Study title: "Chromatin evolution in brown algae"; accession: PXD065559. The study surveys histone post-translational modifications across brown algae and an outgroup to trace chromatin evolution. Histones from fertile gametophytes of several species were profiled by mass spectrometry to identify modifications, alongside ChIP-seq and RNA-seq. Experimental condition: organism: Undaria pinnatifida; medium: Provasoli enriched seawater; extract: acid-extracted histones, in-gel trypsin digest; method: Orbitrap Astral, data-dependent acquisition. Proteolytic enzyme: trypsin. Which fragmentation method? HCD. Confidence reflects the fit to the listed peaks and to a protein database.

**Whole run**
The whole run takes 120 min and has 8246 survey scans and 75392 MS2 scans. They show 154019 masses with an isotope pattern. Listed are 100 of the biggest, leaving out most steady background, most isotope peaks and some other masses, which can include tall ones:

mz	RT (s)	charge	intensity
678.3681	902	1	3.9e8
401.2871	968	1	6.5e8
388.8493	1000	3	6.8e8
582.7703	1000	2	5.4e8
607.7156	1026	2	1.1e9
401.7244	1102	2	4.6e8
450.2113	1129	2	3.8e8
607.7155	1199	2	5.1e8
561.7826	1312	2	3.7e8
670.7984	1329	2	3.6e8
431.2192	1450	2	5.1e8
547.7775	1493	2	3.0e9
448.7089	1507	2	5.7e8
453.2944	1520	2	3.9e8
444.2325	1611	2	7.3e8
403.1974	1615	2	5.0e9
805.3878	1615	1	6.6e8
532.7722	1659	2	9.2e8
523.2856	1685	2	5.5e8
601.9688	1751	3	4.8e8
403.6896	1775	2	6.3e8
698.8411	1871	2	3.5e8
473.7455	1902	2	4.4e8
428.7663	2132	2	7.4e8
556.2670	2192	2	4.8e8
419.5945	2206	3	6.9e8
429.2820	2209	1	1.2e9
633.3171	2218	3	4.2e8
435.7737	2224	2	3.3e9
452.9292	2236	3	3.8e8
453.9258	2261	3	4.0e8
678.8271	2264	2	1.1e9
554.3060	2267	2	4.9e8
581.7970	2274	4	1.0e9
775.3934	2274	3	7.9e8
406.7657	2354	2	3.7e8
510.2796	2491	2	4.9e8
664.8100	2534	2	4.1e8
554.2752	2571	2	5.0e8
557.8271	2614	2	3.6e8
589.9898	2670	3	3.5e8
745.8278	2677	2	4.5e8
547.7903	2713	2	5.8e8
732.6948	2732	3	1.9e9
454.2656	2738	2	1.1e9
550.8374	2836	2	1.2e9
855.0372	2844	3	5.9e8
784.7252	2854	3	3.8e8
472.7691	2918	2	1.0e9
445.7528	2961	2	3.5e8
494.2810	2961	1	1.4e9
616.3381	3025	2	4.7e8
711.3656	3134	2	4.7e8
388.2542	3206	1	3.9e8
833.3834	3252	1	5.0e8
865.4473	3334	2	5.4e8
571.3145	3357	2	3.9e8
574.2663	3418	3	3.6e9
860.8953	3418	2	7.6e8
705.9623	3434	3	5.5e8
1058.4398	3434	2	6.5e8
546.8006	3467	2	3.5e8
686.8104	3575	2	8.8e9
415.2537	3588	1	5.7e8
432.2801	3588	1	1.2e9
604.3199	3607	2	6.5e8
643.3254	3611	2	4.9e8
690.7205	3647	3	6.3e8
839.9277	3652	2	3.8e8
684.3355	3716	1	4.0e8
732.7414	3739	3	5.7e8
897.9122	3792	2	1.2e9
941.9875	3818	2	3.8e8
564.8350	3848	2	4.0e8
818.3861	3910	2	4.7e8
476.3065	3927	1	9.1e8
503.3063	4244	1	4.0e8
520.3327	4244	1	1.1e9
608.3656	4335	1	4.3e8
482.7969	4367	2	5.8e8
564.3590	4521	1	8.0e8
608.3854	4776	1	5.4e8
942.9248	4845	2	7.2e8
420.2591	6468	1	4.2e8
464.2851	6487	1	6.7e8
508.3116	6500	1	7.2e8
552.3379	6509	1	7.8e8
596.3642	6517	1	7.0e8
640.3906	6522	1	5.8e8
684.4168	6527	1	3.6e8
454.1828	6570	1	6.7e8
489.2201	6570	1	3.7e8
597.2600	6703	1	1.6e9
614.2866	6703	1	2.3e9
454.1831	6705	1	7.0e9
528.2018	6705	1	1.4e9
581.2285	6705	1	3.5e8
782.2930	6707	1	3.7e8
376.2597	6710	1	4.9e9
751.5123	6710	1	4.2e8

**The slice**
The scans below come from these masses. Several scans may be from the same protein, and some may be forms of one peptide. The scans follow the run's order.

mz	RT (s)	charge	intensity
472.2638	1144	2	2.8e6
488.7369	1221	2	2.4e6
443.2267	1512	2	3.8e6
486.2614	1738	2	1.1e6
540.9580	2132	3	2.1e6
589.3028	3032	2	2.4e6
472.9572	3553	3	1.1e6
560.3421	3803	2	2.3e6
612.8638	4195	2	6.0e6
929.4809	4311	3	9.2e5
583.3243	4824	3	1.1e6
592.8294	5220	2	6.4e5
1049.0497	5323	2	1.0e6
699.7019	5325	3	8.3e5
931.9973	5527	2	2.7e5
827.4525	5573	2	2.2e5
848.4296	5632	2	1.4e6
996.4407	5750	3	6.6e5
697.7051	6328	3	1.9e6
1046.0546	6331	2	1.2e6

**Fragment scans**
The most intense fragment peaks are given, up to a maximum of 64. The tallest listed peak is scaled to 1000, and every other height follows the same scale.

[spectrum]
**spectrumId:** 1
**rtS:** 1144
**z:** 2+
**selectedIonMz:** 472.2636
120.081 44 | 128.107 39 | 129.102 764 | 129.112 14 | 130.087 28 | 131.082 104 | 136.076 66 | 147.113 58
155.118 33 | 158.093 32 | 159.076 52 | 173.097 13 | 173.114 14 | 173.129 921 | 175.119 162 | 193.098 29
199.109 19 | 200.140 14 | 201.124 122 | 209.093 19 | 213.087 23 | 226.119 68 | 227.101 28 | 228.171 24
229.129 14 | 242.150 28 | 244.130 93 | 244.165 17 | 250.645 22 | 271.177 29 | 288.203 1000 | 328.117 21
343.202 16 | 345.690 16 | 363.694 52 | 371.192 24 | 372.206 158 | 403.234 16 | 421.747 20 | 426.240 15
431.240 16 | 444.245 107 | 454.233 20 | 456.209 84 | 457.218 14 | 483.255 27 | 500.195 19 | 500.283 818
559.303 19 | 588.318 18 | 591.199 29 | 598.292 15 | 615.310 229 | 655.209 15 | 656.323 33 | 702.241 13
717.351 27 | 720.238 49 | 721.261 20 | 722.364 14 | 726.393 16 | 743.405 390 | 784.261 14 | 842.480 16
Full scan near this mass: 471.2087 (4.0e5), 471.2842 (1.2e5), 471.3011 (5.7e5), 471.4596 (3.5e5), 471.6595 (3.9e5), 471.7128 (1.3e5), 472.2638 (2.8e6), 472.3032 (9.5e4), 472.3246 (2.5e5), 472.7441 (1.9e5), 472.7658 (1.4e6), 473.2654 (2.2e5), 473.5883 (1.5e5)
What it could be:
1) TVKDPDLR	0.99
Protein: Mg-protoporphyrin IX chelatase (chlI, A0A6B7IKC1, Scytosiphon promiscuus)
Explained peaks:
175.119 → y1
288.203 → y2
403.234 → y3
500.283 → y4
250.645 → y4++
615.310 → y5
743.405 → y6
372.206 → y6++
842.480 → y7
201.124 → b2
444.245 → b4
656.323 → b6
158.093 → y1-NH3
271.177 → y2-NH3
483.255 → y4-NH3
363.694 → y6-NH3++
173.129 → a2
213.087 → internal DP
228.171 → internal VK
244.130 → internal KD
328.117 → internal DPD
456.209 → internal KDPD
129.112 → R immonium

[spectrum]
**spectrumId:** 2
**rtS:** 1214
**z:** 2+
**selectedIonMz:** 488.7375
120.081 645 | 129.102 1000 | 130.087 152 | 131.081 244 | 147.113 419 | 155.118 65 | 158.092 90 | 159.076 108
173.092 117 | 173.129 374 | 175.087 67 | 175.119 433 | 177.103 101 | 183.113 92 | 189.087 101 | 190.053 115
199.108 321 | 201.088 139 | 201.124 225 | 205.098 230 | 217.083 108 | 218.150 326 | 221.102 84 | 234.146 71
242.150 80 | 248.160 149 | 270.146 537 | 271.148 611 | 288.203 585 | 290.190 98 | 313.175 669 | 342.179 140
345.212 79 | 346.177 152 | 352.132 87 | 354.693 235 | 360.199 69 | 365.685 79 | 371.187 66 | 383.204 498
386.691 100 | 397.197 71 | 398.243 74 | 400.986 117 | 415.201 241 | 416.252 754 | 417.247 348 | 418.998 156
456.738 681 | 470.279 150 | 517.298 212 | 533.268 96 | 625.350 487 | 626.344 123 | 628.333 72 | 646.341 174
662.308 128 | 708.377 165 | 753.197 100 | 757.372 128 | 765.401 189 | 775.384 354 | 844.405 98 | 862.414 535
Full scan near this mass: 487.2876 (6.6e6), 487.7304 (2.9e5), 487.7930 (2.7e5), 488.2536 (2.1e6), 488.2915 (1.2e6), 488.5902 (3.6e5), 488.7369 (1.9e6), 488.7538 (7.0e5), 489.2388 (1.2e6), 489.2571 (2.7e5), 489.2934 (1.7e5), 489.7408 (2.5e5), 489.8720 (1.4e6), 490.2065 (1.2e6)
What it could be:
1) FGM[Oxidation]HAEIR	0.99
Protein: Mg-protoporphyrin IX chelatase (chlI, A0A6B7IKC1, Scytosiphon promiscuus)
Explained peaks:
175.119 → y1
288.203 → y2
417.247 → y3
625.350 → y5
313.175 → y5++
386.691 → y6++
415.201 → y7++
205.098 → b2
352.132 → b3
158.092 → y1-NH3
470.279 → y4-H2O
708.377 → y6-CH4SO
354.693 → y6-CH4SO++
765.401 → y7-CH4SO
383.204 → y7-CH4SO++
177.103 → a2
456.738 → prec-CH4SO++
120.081 → F immonium

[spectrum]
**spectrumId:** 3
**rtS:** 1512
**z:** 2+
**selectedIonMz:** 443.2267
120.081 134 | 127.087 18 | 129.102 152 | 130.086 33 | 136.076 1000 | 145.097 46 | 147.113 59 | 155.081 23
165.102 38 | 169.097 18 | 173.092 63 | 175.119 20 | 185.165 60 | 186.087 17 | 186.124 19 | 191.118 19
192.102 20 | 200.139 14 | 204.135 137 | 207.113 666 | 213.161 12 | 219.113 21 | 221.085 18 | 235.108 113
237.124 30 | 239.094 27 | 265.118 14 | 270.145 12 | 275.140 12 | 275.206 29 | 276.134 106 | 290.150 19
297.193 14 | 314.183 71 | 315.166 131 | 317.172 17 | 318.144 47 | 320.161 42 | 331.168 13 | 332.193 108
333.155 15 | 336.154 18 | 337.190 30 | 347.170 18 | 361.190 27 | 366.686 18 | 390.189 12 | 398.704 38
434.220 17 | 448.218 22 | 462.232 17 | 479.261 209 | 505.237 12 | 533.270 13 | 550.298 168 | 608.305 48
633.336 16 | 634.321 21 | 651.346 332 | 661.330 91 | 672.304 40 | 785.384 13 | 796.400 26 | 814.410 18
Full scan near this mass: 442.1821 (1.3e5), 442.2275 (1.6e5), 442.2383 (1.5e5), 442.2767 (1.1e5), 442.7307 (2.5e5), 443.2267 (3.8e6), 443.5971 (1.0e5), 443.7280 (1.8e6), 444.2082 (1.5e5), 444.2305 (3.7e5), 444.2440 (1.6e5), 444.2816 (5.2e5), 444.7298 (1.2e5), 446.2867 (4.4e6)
What it could be:
1) AYTAFQGK	0.99
Protein: Mg-protoporphyrin IX chelatase (chlI, A0A6B7IKC1, Scytosiphon promiscuus)
Explained peaks:
147.113 → y1
204.135 → y2
332.193 → y3
479.261 → y4
550.298 → y5
651.346 → y6
814.410 → y7
235.108 → b2
336.154 → b3
129.102 → y1-H2O
130.086 → y1-NH3
186.124 → y2-H2O
314.183 → y3-H2O
315.166 → y3-NH3
462.232 → y4-NH3
533.270 → y5-NH3
633.336 → y6-H2O
634.321 → y6-NH3
317.172 → y6-H2O++
796.400 → y7-H2O
398.704 → y7-H2O++
318.144 → b3-H2O
207.113 → a2
434.220 → prec-H2O++
145.097 → internal TA-CO
155.081 → internal TA-H2O
173.092 → internal TA
186.087 → internal QG
191.118 → internal AF-CO
219.113 → internal AF
237.124 → internal YT-CO
265.118 → internal YT
276.134 → internal FQ
320.161 → internal TAF
333.155 → internal FQG
347.170 → internal AFQ
448.218 → internal TAFQ
120.081 → F immonium
136.076 → Y immonium

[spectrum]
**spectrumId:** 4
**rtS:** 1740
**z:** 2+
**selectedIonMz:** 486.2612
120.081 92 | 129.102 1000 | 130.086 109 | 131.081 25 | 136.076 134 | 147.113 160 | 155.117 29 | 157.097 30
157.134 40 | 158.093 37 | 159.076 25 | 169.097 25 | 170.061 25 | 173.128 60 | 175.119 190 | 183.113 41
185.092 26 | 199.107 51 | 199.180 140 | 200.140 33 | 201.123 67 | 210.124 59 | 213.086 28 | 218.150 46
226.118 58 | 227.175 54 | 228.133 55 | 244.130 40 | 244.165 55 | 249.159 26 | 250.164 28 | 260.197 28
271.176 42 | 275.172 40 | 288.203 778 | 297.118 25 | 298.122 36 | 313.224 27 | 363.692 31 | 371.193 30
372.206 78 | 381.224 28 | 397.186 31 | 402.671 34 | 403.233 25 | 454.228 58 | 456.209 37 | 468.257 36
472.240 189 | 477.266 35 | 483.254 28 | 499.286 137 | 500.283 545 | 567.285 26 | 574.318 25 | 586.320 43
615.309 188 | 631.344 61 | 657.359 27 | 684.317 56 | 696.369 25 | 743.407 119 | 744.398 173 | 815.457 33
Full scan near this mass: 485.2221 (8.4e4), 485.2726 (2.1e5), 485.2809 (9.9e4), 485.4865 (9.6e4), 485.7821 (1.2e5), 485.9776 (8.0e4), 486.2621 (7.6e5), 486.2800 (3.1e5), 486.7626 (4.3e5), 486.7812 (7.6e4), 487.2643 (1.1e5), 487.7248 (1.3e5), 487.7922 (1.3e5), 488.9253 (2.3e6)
Relative to scan 1, this peptide measures about 28.00 Da heavier. Shared peaks include scan 1's y1, y2, y3, y4, y5, y6 and y6++. Shifted by that mass: scan 1's b4 to 472.240, b6 to 684.317.
What it could be:
1) [Formyl]-TVKDPDLR	0.90
Protein: Mg-protoporphyrin IX chelatase (chlI, A0A6B7IKC1, Scytosiphon promiscuus)
Explained peaks:
175.119 → y1
288.203 → y2
403.233 → y3
500.283 → y4
615.309 → y5
743.407 → y6
372.206 → y6++
472.240 → b4
684.317 → b6
158.093 → y1-NH3
271.176 → y2-NH3
483.254 → y4-NH3
363.692 → y6-NH3++
454.228 → b4-H2O
201.123 → a2
185.092 → internal DP-CO
213.086 → internal DP
244.130 → internal KD
456.209 → internal KDPD

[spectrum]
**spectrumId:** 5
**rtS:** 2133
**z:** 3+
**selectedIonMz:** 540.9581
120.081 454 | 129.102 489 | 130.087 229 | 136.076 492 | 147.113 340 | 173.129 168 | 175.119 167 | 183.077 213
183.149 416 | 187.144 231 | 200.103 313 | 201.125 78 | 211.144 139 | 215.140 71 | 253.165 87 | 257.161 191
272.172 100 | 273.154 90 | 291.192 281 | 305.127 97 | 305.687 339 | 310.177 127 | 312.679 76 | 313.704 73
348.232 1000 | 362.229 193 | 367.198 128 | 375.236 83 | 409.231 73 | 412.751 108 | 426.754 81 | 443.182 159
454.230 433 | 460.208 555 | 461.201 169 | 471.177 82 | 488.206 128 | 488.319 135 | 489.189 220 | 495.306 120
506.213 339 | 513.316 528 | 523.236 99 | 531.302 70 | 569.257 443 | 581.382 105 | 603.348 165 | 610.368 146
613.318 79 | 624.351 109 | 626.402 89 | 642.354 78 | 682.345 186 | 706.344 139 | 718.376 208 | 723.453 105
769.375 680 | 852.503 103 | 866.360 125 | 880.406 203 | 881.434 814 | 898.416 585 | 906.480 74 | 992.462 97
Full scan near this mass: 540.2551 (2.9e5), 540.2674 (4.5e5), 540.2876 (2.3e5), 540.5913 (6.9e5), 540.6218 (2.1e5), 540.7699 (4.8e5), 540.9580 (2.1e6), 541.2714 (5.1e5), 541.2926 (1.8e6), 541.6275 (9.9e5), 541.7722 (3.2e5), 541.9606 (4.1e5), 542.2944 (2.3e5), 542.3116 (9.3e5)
What it could be:
1) LRKDPLESIDSGYK	0.99
Protein: Mg-protoporphyrin IX chelatase (chlI, A0A6B7IKC1, Scytosiphon promiscuus)
Explained peaks:
147.113 → y1
310.177 → y2
367.198 → y3
454.230 → y4
569.257 → y5
682.345 → y6
769.375 → y7
898.416 → y8
513.316 → b4
257.161 → b4++
610.368 → b5
305.687 → b5++
723.453 → b6
362.229 → b6++
852.503 → b7
426.754 → b7++
129.102 → y1-H2O
130.087 → y1-NH3
880.406 → y8-H2O
253.165 → b2-NH3
495.306 → b4-H2O
136.076 → Y immonium

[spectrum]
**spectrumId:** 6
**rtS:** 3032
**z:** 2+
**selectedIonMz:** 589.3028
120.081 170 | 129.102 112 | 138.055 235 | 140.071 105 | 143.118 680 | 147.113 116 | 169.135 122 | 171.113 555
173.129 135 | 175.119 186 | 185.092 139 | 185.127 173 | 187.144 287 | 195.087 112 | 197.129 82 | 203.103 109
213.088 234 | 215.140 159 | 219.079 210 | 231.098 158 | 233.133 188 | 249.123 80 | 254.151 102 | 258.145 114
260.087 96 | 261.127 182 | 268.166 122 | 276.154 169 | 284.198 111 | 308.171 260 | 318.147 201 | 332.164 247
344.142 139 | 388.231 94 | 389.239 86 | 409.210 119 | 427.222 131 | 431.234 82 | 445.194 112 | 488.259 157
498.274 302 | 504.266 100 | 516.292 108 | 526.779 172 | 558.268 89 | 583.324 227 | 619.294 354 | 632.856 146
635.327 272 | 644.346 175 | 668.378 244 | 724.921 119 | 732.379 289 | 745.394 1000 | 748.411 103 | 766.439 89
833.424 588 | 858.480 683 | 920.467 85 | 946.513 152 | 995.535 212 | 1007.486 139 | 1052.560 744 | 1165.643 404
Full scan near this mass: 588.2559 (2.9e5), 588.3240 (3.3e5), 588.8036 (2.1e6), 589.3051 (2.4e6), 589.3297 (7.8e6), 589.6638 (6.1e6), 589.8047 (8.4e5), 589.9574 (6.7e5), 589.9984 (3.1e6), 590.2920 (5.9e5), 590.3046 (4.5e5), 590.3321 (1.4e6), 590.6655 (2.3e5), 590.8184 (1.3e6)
What it could be:
1) ETITIDDIEK with an M+1 precursor	0.99
Protein: Mg-protoporphyrin IX chelatase (chlI, A0A6B7IKC1, Scytosiphon promiscuus)
Explained peaks:
147.113 → y1
276.154 → y2
389.239 → y3
504.266 → y4
619.294 → y5
732.379 → y6
833.424 → y7
946.513 → y8
231.098 → b2
129.102 → y1-H2O
258.145 → y2-H2O
213.088 → b2-H2O
427.222 → b4-H2O
203.103 → a2

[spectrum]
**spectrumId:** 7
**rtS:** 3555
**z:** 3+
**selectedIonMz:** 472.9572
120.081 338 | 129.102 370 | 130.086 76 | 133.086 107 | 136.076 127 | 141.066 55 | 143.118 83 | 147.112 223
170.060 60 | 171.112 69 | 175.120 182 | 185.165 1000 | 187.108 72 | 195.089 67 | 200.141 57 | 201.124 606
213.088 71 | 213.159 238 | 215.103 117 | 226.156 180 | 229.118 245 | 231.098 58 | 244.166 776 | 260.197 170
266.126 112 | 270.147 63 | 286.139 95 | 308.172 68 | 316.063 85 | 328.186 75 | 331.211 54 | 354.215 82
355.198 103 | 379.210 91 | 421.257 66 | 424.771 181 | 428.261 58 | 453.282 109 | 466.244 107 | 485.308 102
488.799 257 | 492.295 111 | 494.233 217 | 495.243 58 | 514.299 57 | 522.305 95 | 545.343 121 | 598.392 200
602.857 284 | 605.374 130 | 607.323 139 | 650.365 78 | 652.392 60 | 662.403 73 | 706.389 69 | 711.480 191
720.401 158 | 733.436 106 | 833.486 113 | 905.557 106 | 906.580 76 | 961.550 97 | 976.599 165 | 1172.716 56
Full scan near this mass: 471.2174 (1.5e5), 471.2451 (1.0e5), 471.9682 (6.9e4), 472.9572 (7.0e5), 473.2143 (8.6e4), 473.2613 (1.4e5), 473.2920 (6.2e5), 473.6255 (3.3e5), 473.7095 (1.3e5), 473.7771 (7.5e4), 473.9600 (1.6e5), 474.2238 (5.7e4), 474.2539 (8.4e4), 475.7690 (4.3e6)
What it could be:
1) LVDIAGHILLQPK	0.99
Protein: Photosystem II cytochrome c550 (psbV, A0A6B7IKI5, Scytosiphon promiscuus)
Explained peaks:
147.112 → y1
244.166 → y2
485.308 → y4
598.392 → y5
711.480 → y6
424.771 → y7++
905.557 → y8
453.282 → y8++
976.599 → y9
488.799 → y9++
545.343 → y10++
602.857 → y11++
652.392 → y12++
213.159 → b2
328.186 → b3
706.389 → b7
129.102 → y1-H2O
130.086 → y1-NH3
226.156 → y2-H2O
354.215 → y3-H2O
355.198 → y3-NH3
185.165 → a2
187.108 → internal VD-CO
195.089 → internal GH
201.124 → internal DI-CO
215.103 → internal VD
229.118 → internal DI
266.126 → internal AGH
308.172 → internal GHI
379.210 → internal IAGH
421.257 → internal GHIL

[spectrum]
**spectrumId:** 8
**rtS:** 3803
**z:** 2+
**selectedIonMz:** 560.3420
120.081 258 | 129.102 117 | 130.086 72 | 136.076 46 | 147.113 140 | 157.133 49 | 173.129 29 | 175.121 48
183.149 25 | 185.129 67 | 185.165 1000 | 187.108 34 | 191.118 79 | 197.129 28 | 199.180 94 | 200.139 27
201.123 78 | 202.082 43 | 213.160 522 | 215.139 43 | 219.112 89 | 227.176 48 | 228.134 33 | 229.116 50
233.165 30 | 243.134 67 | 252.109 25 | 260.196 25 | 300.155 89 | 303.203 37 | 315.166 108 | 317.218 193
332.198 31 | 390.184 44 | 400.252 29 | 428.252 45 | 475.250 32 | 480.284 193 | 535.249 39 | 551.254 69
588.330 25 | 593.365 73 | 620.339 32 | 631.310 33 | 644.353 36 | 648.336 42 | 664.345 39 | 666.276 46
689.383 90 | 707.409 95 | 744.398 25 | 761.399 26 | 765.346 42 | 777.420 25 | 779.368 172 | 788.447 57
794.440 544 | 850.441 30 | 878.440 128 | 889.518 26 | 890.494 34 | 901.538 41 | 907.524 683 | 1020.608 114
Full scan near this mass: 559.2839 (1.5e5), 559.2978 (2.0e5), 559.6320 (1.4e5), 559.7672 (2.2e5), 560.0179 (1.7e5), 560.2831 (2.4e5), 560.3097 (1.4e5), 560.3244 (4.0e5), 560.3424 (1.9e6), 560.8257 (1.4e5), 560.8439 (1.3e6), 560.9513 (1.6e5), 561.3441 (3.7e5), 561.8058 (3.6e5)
What it could be:
1) VLLSNLYGLK	0.99
Protein: DNA-directed RNA polymerase (rpoA, A0A6B7II84, Scytosiphon promiscuus)
Explained peaks:
147.113 → y1
260.196 → y2
317.218 → y3
480.284 → y4
593.365 → y5
707.409 → y6
794.440 → y7
907.524 → y8
1020.608 → y9
213.160 → b2
129.102 → y1-H2O
130.086 → y1-NH3
777.420 → y7-NH3
889.518 → y8-H2O
890.494 → y8-NH3
185.165 → a2
173.129 → internal LS-CO
199.180 → internal LL-CO
200.139 → internal NL-CO
201.123 → internal LS
202.082 → internal SN
227.176 → internal LL
228.134 → internal NL
315.166 → internal LSN
428.252 → internal LLSN
136.076 → Y immonium

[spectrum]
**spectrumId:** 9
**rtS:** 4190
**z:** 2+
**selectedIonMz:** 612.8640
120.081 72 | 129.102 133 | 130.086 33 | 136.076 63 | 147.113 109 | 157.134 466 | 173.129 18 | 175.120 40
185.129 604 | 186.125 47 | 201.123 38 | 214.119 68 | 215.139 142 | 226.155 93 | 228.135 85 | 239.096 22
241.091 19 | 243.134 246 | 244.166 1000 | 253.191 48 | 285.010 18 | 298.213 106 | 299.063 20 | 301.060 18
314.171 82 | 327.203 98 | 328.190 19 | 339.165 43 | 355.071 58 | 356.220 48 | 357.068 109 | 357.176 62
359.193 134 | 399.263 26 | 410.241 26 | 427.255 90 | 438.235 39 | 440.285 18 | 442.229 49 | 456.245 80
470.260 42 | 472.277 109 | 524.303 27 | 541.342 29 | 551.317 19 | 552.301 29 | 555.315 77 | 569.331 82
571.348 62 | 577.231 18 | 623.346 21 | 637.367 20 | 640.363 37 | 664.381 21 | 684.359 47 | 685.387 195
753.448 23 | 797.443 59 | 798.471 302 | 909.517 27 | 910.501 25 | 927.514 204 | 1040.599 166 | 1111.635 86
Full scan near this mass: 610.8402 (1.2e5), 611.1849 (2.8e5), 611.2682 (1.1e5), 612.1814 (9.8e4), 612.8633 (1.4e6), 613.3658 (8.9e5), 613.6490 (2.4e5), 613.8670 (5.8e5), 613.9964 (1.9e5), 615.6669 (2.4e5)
What it could be:
1) LALELNVIDPK	0.99
Protein: Mg-protoporphyrin IX chelatase (chlI, A0A6B7IKC1, Scytosiphon promiscuus)
Explained peaks:
147.113 → y1
244.166 → y2
359.193 → y3
472.277 → y4
571.348 → y5
685.387 → y6
798.471 → y7
927.514 → y8
1040.599 → y9
1111.635 → y10
185.129 → b2
298.213 → b3
427.255 → b4
753.448 → b7
129.102 → y1-H2O
130.086 → y1-NH3
226.155 → y2-H2O
157.134 → a2
399.263 → a4
186.125 → internal NV-CO
214.119 → internal NV
215.139 → internal LE-CO
228.135 → internal LN
243.134 → internal LE
314.171 → internal ALE
327.203 → internal LNV
339.165 → internal ELN-H2O
356.220 → internal LEL
357.176 → internal ELN
440.285 → internal LNVI
442.229 → internal NVID
456.245 → internal ELNV
470.260 → internal LELN

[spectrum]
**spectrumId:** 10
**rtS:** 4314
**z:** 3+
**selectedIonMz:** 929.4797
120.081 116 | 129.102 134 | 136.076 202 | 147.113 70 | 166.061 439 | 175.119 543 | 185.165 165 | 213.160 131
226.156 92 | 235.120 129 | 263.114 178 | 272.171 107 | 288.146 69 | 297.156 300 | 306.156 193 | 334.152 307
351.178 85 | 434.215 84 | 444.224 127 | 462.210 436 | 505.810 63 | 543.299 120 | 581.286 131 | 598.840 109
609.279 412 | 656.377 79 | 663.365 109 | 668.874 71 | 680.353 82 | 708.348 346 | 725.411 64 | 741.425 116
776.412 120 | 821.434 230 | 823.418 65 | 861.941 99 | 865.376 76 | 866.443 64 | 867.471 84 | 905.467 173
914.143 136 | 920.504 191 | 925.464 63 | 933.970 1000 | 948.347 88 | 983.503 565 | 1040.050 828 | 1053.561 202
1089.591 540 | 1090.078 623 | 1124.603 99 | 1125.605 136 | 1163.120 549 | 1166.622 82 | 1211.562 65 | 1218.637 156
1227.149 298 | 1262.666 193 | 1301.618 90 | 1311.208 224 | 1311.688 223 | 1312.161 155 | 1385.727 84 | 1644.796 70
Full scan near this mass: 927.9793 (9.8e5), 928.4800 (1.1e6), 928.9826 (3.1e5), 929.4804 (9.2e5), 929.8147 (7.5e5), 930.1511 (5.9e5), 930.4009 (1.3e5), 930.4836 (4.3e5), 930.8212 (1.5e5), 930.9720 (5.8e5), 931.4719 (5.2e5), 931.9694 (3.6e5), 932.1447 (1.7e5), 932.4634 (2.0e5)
What it could be:
1) [Formyl]-HPAQFVLVGSGNPEEGELRPQLLDR	0.90
Protein: Mg-protoporphyrin IX chelatase (chlI, A0A6B7IKC1, Scytosiphon promiscuus)
Explained peaks:
175.119 → y1
741.425 → y6
505.810 → y8++
598.840 → y10++
663.365 → y11++
776.412 → y13++
861.941 → y15++
905.467 → y16++
933.970 → y17++
983.503 → y18++
1040.050 → y19++
1089.591 → y20++
1163.120 → y21++
1227.149 → y22++
1262.666 → y23++
1311.208 → y24++
166.061 → b1
263.114 → b2
334.152 → b3
462.210 → b4
609.279 → b5
708.348 → b6
821.434 → b7
920.504 → b8
925.464 → y17-NH3++
1218.637 → y22-NH3++
235.120 → a2
306.156 → a3
434.215 → a4
581.286 → a5
680.353 → a6
185.165 → internal VL-CO
213.160 → internal VL
297.156 → internal PAQ
444.224 → internal PAQF
656.377 → internal PAQFVL
120.081 → F immonium

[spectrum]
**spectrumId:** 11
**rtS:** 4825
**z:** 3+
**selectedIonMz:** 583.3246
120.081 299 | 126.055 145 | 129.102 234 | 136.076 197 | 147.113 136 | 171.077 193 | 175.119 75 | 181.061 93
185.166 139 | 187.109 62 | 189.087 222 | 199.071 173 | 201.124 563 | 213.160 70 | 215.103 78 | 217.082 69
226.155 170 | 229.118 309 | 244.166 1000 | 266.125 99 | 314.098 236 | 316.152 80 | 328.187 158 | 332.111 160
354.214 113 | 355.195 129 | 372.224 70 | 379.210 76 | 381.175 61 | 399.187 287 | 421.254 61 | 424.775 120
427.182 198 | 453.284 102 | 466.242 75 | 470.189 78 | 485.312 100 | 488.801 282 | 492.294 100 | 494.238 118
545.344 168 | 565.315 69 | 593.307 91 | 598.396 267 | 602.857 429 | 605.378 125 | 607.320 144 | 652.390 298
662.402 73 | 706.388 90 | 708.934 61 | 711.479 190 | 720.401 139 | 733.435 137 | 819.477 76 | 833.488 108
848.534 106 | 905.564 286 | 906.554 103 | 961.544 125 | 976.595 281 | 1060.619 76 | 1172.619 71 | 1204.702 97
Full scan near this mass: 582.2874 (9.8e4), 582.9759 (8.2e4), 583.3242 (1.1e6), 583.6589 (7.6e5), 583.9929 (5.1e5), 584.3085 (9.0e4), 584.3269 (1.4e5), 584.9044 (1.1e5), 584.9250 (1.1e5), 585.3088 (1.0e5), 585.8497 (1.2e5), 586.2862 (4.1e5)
Relative to scan 7, the neutral mass is about 331.10 Da heavier. Shared peaks include scan 7's y7++, y8, y8++, y9, y9++, y10++, y11++ and y12++.
What it could be:
1) ESDLVDIAGHILLQPK	0.99
Protein: Photosystem II cytochrome c550 (psbV, A0A6B7IKI5, Scytosiphon promiscuus)
Explained peaks:
147.113 → y1
244.166 → y2
372.224 → y3
485.312 → y4
598.396 → y5
711.479 → y6
848.534 → y7
424.775 → y7++
905.564 → y8
453.284 → y8++
976.595 → y9
488.801 → y9++
545.344 → y10++
1204.702 → y11
602.857 → y11++
652.390 → y12++
708.934 → y13++
217.082 → b2
332.111 → b3
129.102 → y1-H2O
226.155 → y2-H2O
354.214 → y3-H2O
355.195 → y3-NH3
199.071 → b2-H2O
314.098 → b3-H2O
427.182 → b4-H2O
189.087 → a2
185.166 → internal LV-CO
187.109 → internal VD-CO
201.124 → internal DL-CO
213.160 → internal LV
215.103 → internal VD
229.118 → internal DL
266.125 → internal AGH
316.152 → internal SDL
328.187 → internal DLV
379.210 → internal IAGH
421.254 → internal GHIL

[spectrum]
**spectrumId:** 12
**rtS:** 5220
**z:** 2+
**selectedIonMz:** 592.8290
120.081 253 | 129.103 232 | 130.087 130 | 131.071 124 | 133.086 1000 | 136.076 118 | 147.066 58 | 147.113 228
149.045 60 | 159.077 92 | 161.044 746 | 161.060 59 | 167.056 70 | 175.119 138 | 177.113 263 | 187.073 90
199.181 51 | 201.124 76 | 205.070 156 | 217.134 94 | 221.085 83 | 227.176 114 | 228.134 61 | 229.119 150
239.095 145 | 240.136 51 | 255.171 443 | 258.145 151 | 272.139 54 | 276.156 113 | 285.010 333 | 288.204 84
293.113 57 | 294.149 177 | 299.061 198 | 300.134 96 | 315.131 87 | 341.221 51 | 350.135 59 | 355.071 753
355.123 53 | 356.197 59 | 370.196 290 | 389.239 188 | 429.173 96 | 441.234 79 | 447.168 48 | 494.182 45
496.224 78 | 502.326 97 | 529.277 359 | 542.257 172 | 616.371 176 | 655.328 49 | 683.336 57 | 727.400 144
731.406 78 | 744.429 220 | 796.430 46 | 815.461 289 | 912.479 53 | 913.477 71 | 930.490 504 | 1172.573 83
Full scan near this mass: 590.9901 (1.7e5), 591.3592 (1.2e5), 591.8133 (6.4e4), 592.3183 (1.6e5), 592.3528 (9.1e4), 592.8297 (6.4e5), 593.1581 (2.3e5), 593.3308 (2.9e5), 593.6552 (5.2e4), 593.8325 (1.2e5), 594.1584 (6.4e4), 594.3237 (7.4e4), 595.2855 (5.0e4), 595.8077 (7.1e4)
What it could be:
1) [Formyl]-IIDAQNLLEK	0.70
Protein: Mg-protoporphyrin IX chelatase (chlI, A0A6B7IKC1, Scytosiphon promiscuus), if the peptide is right
Explained peaks:
147.113 → y1
276.156 → y2
389.239 → y3
502.326 → y4
616.371 → y5
744.429 → y6
815.461 → y7
930.490 → y8
255.171 → b2
370.196 → b3
441.234 → b4
683.336 → b6
796.430 → b7
129.103 → y1-H2O
130.087 → y1-NH3
258.145 → y2-H2O
727.400 → y6-NH3
912.479 → y8-H2O
227.176 → a2
315.131 → internal DAQ
341.221 → internal NLL
429.173 → internal DAQN

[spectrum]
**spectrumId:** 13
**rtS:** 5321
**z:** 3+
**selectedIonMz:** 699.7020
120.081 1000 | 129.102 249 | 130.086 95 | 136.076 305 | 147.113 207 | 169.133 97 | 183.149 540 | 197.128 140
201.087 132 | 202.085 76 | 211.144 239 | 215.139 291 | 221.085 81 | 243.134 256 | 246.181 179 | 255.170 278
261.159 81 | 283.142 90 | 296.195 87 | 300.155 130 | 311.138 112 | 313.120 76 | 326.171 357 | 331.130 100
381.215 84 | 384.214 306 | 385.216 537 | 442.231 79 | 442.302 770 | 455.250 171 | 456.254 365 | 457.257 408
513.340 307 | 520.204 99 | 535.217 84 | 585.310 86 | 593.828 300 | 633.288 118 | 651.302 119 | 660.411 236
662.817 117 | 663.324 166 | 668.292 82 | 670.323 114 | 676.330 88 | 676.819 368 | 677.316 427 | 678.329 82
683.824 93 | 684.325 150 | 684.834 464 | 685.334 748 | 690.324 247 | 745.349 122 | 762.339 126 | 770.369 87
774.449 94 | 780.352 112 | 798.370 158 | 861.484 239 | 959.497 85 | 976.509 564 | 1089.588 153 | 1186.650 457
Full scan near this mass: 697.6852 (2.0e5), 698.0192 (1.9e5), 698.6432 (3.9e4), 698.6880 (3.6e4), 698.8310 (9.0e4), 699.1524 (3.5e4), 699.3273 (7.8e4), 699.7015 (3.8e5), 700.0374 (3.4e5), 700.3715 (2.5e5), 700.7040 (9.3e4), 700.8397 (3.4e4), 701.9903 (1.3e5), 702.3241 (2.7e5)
What it could be:
1) LEGSTYFLPIDSNFAPVVK	0.99
Protein: DNA-directed RNA polymerase (rpoA, A0A6B7II84, Scytosiphon promiscuus)
Explained peaks:
147.113 → y1
246.181 → y2
442.302 → y4
513.340 → y5
660.411 → y6
774.449 → y7
861.484 → y8
976.509 → y9
1089.588 → y10
1186.650 → y11
593.828 → y11++
243.134 → b2
300.155 → b3
651.302 → b6
798.370 → b7
129.102 → y1-H2O
130.086 → y1-NH3
585.310 → y11-NH3++
633.288 → b6-H2O
780.352 → b7-H2O
215.139 → a2
770.369 → a7
169.133 → internal PV-CO
183.149 → internal LP-CO
197.128 → internal PV
211.144 → internal LP
261.159 → internal FL
283.142 → internal YF-CO
296.195 → internal PVV
311.138 → internal YF
326.171 → internal PID
120.081 → F immonium
136.076 → Y immonium

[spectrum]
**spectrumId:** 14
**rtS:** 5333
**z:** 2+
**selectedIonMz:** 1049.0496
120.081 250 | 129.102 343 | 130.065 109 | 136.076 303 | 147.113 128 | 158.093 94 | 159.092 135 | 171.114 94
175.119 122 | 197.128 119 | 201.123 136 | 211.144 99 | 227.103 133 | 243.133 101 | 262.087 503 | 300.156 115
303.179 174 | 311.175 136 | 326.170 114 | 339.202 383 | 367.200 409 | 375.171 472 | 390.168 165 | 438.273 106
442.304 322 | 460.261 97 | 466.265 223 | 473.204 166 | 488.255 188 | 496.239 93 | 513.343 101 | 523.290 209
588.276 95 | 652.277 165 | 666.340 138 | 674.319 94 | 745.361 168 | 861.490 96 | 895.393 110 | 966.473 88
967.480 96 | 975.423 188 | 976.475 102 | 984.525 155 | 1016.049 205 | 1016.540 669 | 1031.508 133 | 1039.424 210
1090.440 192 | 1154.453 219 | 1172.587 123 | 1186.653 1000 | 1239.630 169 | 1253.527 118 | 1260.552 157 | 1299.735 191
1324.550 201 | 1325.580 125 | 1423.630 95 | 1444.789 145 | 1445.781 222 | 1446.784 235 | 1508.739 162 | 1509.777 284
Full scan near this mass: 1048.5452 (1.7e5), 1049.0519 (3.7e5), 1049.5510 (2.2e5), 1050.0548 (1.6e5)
Same neutral mass as scan 13, in a different charge state and at about the same time. Recurring here: that scan's b2, b3, y1, y4, y5, y8 and y11.
What it could be:
1) LEGSTYFLPIDSNFAPVVK	0.99
Protein: DNA-directed RNA polymerase (rpoA, A0A6B7II84, Scytosiphon promiscuus)
Explained peaks:
147.113 → y1
442.304 → y4
513.343 → y5
861.490 → y8
1186.653 → y11
1299.735 → y12
1446.784 → y13
243.133 → b2
300.156 → b3
129.102 → y1-H2O
326.170 → internal PID
674.319 → internal PIDSNF
120.081 → F immonium
136.076 → Y immonium

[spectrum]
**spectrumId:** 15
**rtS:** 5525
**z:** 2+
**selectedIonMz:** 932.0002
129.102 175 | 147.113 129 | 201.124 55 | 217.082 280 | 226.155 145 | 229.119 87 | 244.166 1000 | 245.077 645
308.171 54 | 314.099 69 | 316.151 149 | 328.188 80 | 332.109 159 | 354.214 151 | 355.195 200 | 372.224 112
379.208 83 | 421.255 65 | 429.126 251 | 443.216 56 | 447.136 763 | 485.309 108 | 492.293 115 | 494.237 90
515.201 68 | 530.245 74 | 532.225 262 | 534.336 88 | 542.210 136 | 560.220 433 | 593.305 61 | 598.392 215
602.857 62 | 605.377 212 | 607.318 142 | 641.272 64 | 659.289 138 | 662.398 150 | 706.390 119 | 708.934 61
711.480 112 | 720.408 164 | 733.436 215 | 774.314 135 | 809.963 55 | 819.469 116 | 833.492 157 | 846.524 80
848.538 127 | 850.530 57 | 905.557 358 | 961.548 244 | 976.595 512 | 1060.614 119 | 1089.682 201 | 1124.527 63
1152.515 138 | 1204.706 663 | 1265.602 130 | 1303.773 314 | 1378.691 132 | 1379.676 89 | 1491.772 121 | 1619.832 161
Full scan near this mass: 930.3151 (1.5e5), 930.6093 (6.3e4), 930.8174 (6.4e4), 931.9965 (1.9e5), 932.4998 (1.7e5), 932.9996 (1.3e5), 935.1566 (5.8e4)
Against scan 11, this peptide measures about 115.03 Da heavier. The peaks in common include that scan's y5, y6, y7, y8, y9, y11, y11++ and y13++. Moved by the same mass: that scan's b2 to 332.109 (b3 here), b3 to 447.136 (b4 here).
What it could be:
1) DESDLVDIAGHILLQPK	0.99
Protein: Photosystem II cytochrome c550 (psbV, A0A6B7IKI5, Scytosiphon promiscuus)
Explained peaks:
147.113 → y1
244.166 → y2
372.224 → y3
485.309 → y4
598.392 → y5
711.480 → y6
848.538 → y7
905.557 → y8
976.595 → y9
1089.682 → y10
1204.706 → y11
602.857 → y11++
1303.773 → y12
708.934 → y13++
809.963 → y15++
245.077 → b2
332.109 → b3
447.136 → b4
560.220 → b5
659.289 → b6
774.314 → b7
1152.515 → b11
1265.602 → b12
1378.691 → b13
1491.772 → b14
1619.832 → b15
129.102 → y1-H2O
226.155 → y2-H2O
354.214 → y3-H2O
355.195 → y3-NH3
314.099 → b3-H2O
429.126 → b4-H2O
542.210 → b5-H2O
641.272 → b6-H2O
217.082 → a2
532.225 → a5
1124.527 → a11
201.124 → internal DL-CO
229.119 → internal DL
308.171 → internal GHI
316.151 → internal SDL
328.188 → internal DLV
379.208 → internal IAGH
421.255 → internal GHIL
443.216 → internal DLVD

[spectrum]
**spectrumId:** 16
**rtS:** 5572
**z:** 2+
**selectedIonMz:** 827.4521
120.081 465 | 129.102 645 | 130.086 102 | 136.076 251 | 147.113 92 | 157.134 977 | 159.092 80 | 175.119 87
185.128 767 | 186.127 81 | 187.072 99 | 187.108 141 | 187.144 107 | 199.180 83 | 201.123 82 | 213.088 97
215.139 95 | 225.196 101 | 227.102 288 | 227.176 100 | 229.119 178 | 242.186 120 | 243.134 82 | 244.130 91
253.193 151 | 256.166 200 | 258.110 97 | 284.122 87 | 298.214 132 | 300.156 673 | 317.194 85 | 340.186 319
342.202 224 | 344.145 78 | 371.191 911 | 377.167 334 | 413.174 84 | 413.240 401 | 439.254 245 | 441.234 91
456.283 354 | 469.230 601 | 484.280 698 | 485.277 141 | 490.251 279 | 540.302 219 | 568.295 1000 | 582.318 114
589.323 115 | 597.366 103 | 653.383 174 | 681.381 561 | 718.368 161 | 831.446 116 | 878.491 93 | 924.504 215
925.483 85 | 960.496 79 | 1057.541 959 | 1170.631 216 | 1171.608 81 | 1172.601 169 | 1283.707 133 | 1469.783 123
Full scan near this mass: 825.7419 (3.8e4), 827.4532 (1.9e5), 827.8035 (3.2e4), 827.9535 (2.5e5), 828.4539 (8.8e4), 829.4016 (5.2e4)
What it could be:
1) AIADLLPEIEVIKDD	0.99
Protein: Mg-protoporphyrin IX chelatase (chlI, A0A6B7IKC1, Scytosiphon promiscuus)
Explained peaks:
377.167 → y3
490.251 → y4
589.323 → y5
718.368 → y6
831.446 → y7
960.496 → y8
1057.541 → y9
1170.631 → y10
1283.707 → y11
1469.783 → y13
185.128 → b2
256.166 → b3
371.191 → b4
484.280 → b5
597.366 → b6
157.134 → a2
456.283 → a5
300.156 → internal IAD
340.186 → internal LPE
342.202 → internal DLL
413.240 → internal IADL
439.254 → internal DLLP
469.230 → internal PEIE
568.295 → internal PEIEV
681.381 → internal PEIEVI

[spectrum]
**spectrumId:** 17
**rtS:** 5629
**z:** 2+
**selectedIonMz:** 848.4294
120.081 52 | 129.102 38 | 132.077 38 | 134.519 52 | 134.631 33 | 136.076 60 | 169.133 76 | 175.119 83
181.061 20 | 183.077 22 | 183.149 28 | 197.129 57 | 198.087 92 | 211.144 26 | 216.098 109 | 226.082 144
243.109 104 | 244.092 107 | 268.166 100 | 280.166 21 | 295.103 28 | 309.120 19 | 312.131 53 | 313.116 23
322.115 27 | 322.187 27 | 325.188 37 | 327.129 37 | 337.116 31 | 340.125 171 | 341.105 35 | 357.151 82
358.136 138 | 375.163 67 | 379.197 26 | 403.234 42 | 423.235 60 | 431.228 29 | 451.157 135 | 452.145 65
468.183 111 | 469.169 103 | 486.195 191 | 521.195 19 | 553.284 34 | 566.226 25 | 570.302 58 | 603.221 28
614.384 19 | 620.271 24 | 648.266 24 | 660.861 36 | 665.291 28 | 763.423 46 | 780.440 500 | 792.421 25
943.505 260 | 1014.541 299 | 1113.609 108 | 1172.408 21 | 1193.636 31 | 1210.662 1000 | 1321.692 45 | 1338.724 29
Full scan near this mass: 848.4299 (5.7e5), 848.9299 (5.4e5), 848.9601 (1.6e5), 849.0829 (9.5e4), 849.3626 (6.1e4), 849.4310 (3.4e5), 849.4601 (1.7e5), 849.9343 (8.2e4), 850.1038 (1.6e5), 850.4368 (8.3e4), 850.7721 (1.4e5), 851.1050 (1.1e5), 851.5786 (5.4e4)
What it could be:
1) [Formyl]-NTNQPVAYPIFTFR	0.70
2) NT[Formyl]NQPVAYPIFTFR	0.15
The doubt is over which residue is modified.
Protein: Cytochrome b559 subunit beta (psbF, A0A6B7IM67, Scytosiphon promiscuus)
Explained peaks (first sequence):
175.119 → y1
322.187 → y2
423.235 → y3
570.302 → y4
780.440 → y6
943.505 → y7
1014.541 → y8
1113.609 → y9
1210.662 → y10
1338.724 → y11
244.092 → b2
358.136 → b3
486.195 → b4
1193.636 → y10-NH3
1321.692 → y11-NH3
660.861 → y11-H2O++
226.082 → b2-H2O
340.125 → b3-H2O
468.183 → b4-H2O
469.169 → b4-NH3
566.226 → b5-NH3
665.291 → b6-NH3
216.098 → a2
169.133 → internal PV-CO
183.149 → internal PI-CO
197.129 → internal PV
211.144 → internal PI
243.109 → internal NQ
268.166 → internal PVA
325.188 → internal QPV
431.228 → internal PVAY
120.081 → F immonium
136.076 → Y immonium

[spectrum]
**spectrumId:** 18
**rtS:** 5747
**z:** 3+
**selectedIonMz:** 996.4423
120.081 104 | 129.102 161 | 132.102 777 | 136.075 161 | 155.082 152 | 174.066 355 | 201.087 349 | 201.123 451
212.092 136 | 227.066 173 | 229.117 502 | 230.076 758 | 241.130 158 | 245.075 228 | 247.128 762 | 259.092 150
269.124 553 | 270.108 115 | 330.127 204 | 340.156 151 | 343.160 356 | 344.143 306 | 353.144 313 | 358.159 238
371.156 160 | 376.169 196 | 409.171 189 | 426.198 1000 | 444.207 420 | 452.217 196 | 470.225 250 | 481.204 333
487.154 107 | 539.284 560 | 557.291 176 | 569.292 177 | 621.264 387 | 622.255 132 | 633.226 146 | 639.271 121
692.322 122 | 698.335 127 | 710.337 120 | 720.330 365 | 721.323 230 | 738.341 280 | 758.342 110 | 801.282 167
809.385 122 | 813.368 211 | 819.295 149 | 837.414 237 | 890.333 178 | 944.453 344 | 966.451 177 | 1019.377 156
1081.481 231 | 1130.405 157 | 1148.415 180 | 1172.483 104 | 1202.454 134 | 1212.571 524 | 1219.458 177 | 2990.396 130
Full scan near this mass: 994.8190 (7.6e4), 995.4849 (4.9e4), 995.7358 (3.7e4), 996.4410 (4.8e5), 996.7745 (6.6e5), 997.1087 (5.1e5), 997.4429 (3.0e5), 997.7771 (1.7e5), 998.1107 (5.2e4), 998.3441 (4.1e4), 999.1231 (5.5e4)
What it could be: no peptide assigned

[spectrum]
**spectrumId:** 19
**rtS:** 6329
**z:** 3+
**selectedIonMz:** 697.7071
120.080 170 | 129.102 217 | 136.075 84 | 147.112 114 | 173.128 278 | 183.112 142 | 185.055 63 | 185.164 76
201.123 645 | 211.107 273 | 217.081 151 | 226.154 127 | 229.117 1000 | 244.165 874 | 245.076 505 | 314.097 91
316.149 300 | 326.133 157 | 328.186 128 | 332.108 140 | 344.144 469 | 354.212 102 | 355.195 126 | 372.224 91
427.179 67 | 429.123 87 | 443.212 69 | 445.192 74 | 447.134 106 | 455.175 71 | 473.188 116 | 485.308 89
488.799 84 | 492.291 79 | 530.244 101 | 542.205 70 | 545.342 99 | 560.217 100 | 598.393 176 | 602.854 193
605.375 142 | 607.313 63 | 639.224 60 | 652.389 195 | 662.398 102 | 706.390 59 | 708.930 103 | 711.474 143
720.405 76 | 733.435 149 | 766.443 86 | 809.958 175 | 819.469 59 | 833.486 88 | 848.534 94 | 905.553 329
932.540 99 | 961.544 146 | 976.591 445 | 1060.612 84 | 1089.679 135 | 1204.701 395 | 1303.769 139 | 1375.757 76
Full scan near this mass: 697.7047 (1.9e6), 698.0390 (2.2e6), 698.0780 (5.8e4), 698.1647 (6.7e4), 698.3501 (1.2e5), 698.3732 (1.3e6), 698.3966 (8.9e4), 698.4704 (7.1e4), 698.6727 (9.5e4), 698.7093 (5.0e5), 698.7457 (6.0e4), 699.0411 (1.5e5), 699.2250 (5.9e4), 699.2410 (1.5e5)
Relative to scan 15, this peptide measures about 228.11 Da heavier. The peaks in common include scan 15's y8, y9, y10, y11, y11++, y12, y13++ and y15++. Shifted by that mass: that scan's b2 to 473.188 (b4 here), b3 to 560.217 (b5 here).
What it could be:
1) [Formyl]-SLDESDLVDIAGHILLQPK	0.75
2) S[Formyl]LDESDLVDIAGHILLQPK	0.10
The doubt is over which residue is modified.
Protein: Photosystem II cytochrome c550 (psbV, A0A6B7IKI5, Scytosiphon promiscuus)
Explained peaks (first sequence):
147.112 → y1
244.165 → y2
372.224 → y3
485.308 → y4
598.393 → y5
711.474 → y6
848.534 → y7
905.553 → y8
976.591 → y9
488.799 → y9++
1089.679 → y10
545.342 → y10++
1204.701 → y11
602.854 → y11++
1303.769 → y12
652.389 → y12++
708.930 → y13++
766.443 → y14++
809.958 → y15++
229.117 → b2
344.144 → b3
473.188 → b4
560.217 → b5
129.102 → y1-H2O
226.154 → y2-H2O
354.212 → y3-H2O
355.195 → y3-NH3
211.107 → b2-H2O
326.133 → b3-H2O
455.175 → b4-H2O
542.205 → b5-H2O
201.123 → a2
316.149 → a3
445.192 → a4
217.081 → internal ES
245.076 → internal DE
314.097 → internal DES-H2O
328.186 → internal DLV
332.108 → internal DES
443.212 → internal DLVD
447.134 → internal DESD

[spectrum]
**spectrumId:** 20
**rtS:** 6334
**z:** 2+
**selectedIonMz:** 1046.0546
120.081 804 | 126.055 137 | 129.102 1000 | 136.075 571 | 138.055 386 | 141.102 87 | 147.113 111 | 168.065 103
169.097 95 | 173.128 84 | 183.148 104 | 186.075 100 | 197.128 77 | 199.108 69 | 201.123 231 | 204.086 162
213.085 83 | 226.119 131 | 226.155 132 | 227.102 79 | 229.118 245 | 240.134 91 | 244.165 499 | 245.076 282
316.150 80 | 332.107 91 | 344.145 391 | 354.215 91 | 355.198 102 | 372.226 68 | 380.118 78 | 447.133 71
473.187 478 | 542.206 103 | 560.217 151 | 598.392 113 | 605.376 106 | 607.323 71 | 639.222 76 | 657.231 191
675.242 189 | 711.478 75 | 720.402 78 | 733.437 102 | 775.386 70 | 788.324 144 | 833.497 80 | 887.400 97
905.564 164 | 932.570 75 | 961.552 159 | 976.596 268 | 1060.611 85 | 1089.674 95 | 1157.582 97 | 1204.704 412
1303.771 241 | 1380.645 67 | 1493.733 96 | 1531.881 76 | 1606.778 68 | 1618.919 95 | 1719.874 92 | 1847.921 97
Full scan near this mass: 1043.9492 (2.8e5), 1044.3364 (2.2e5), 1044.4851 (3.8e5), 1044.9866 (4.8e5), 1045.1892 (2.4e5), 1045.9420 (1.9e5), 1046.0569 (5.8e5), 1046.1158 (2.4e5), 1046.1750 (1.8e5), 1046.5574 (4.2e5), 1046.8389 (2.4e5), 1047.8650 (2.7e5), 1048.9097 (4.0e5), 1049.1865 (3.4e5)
Against scan 15, this peptide measures about 228.11 Da heavier. The peaks in common include that scan's y3, y5, y6, y8, y9, y10, y11 and y12. Moved by the same mass: scan 15's b2 to 473.187 (b4 here), b3 to 560.217 (b5 here), b4 to 675.242 (b6 here), b5 to 788.324 (b7 here), b6 to 887.400 (b8 here).
What it could be:
1) [Formyl]-SLDESDLVDIAGHILLQPK	0.85
Protein: Photosystem II cytochrome c550 (psbV, A0A6B7IKI5, Scytosiphon promiscuus)
Explained peaks:
147.113 → y1
244.165 → y2
372.226 → y3
598.392 → y5
711.478 → y6
905.564 → y8
976.596 → y9
1089.674 → y10
1204.704 → y11
1303.771 → y12
1531.881 → y14
1618.919 → y15
229.118 → b2
344.145 → b3
473.187 → b4
560.217 → b5
675.242 → b6
788.324 → b7
887.400 → b8
1380.645 → b13
1493.733 → b14
1606.778 → b15
1719.874 → b16
1847.921 → b17
129.102 → y1-H2O
226.155 → y2-H2O
354.215 → y3-H2O
355.198 → y3-NH3
542.206 → b5-H2O
657.231 → b6-H2O
201.123 → a2
316.150 → a3
226.119 → internal QP
245.076 → internal DE
332.107 → internal DES
447.133 → internal DESD

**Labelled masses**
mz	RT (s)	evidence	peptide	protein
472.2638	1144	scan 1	TVKDPDLR	chlI
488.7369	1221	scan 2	FGM[Oxidation]HAEIR	chlI
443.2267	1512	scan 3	AYTAFQGK	chlI
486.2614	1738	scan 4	[Formyl]-TVKDPDLR	chlI
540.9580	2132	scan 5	LRKDPLESIDSGYK	chlI
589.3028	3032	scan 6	ETITIDDIEK with an M+1 precursor	chlI
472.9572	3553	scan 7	LVDIAGHILLQPK	psbV
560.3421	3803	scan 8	VLLSNLYGLK	rpoA
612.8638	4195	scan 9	LALELNVIDPK	chlI
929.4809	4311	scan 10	[Formyl]-HPAQFVLVGSGNPEEGELRPQLLDR	chlI
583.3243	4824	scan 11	ESDLVDIAGHILLQPK	psbV
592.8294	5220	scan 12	[Formyl]-IIDAQNLLEK (uncertain)	chlI, if the peptide is right
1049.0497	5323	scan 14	LEGSTYFLPIDSNFAPVVK	rpoA
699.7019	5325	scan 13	LEGSTYFLPIDSNFAPVVK	rpoA
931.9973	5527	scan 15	DESDLVDIAGHILLQPK	psbV
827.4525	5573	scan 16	AIADLLPEIEVIKDD	chlI
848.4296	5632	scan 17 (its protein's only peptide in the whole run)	[Formyl]-NTNQPVAYPIFTFR (site uncertain)	psbF (rests on one peptide)
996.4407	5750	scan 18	unknown	-
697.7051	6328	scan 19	[Formyl]-SLDESDLVDIAGHILLQPK (site uncertain)	psbV
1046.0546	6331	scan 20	[Formyl]-SLDESDLVDIAGHILLQPK	psbV

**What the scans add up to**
- Scans 1, 2, 3, 4, 5, 6, 9, 10 and 16: 8 peptides of Mg-protoporphyrin IX chelatase (chlI, A0A6B7IKC1, Scytosiphon promiscuus). These scans cover residues 27-37, 57-71, 172-212, 288-305 and 315-328 of its 340 residues. Scan 12 may belong here too.
- Scans 7, 11, 15, 19 and 20: 4 peptides of Photosystem II cytochrome c550 (psbV, A0A6B7IKI5, Scytosiphon promiscuus). These scans cover residues 128-146 of its 159 residues.
- Scans 8, 13 and 14: 2 peptides of DNA-directed RNA polymerase (rpoA, A0A6B7II84, Scytosiphon promiscuus). These scans cover residues 44-53 and 160-178 of its 383 residues.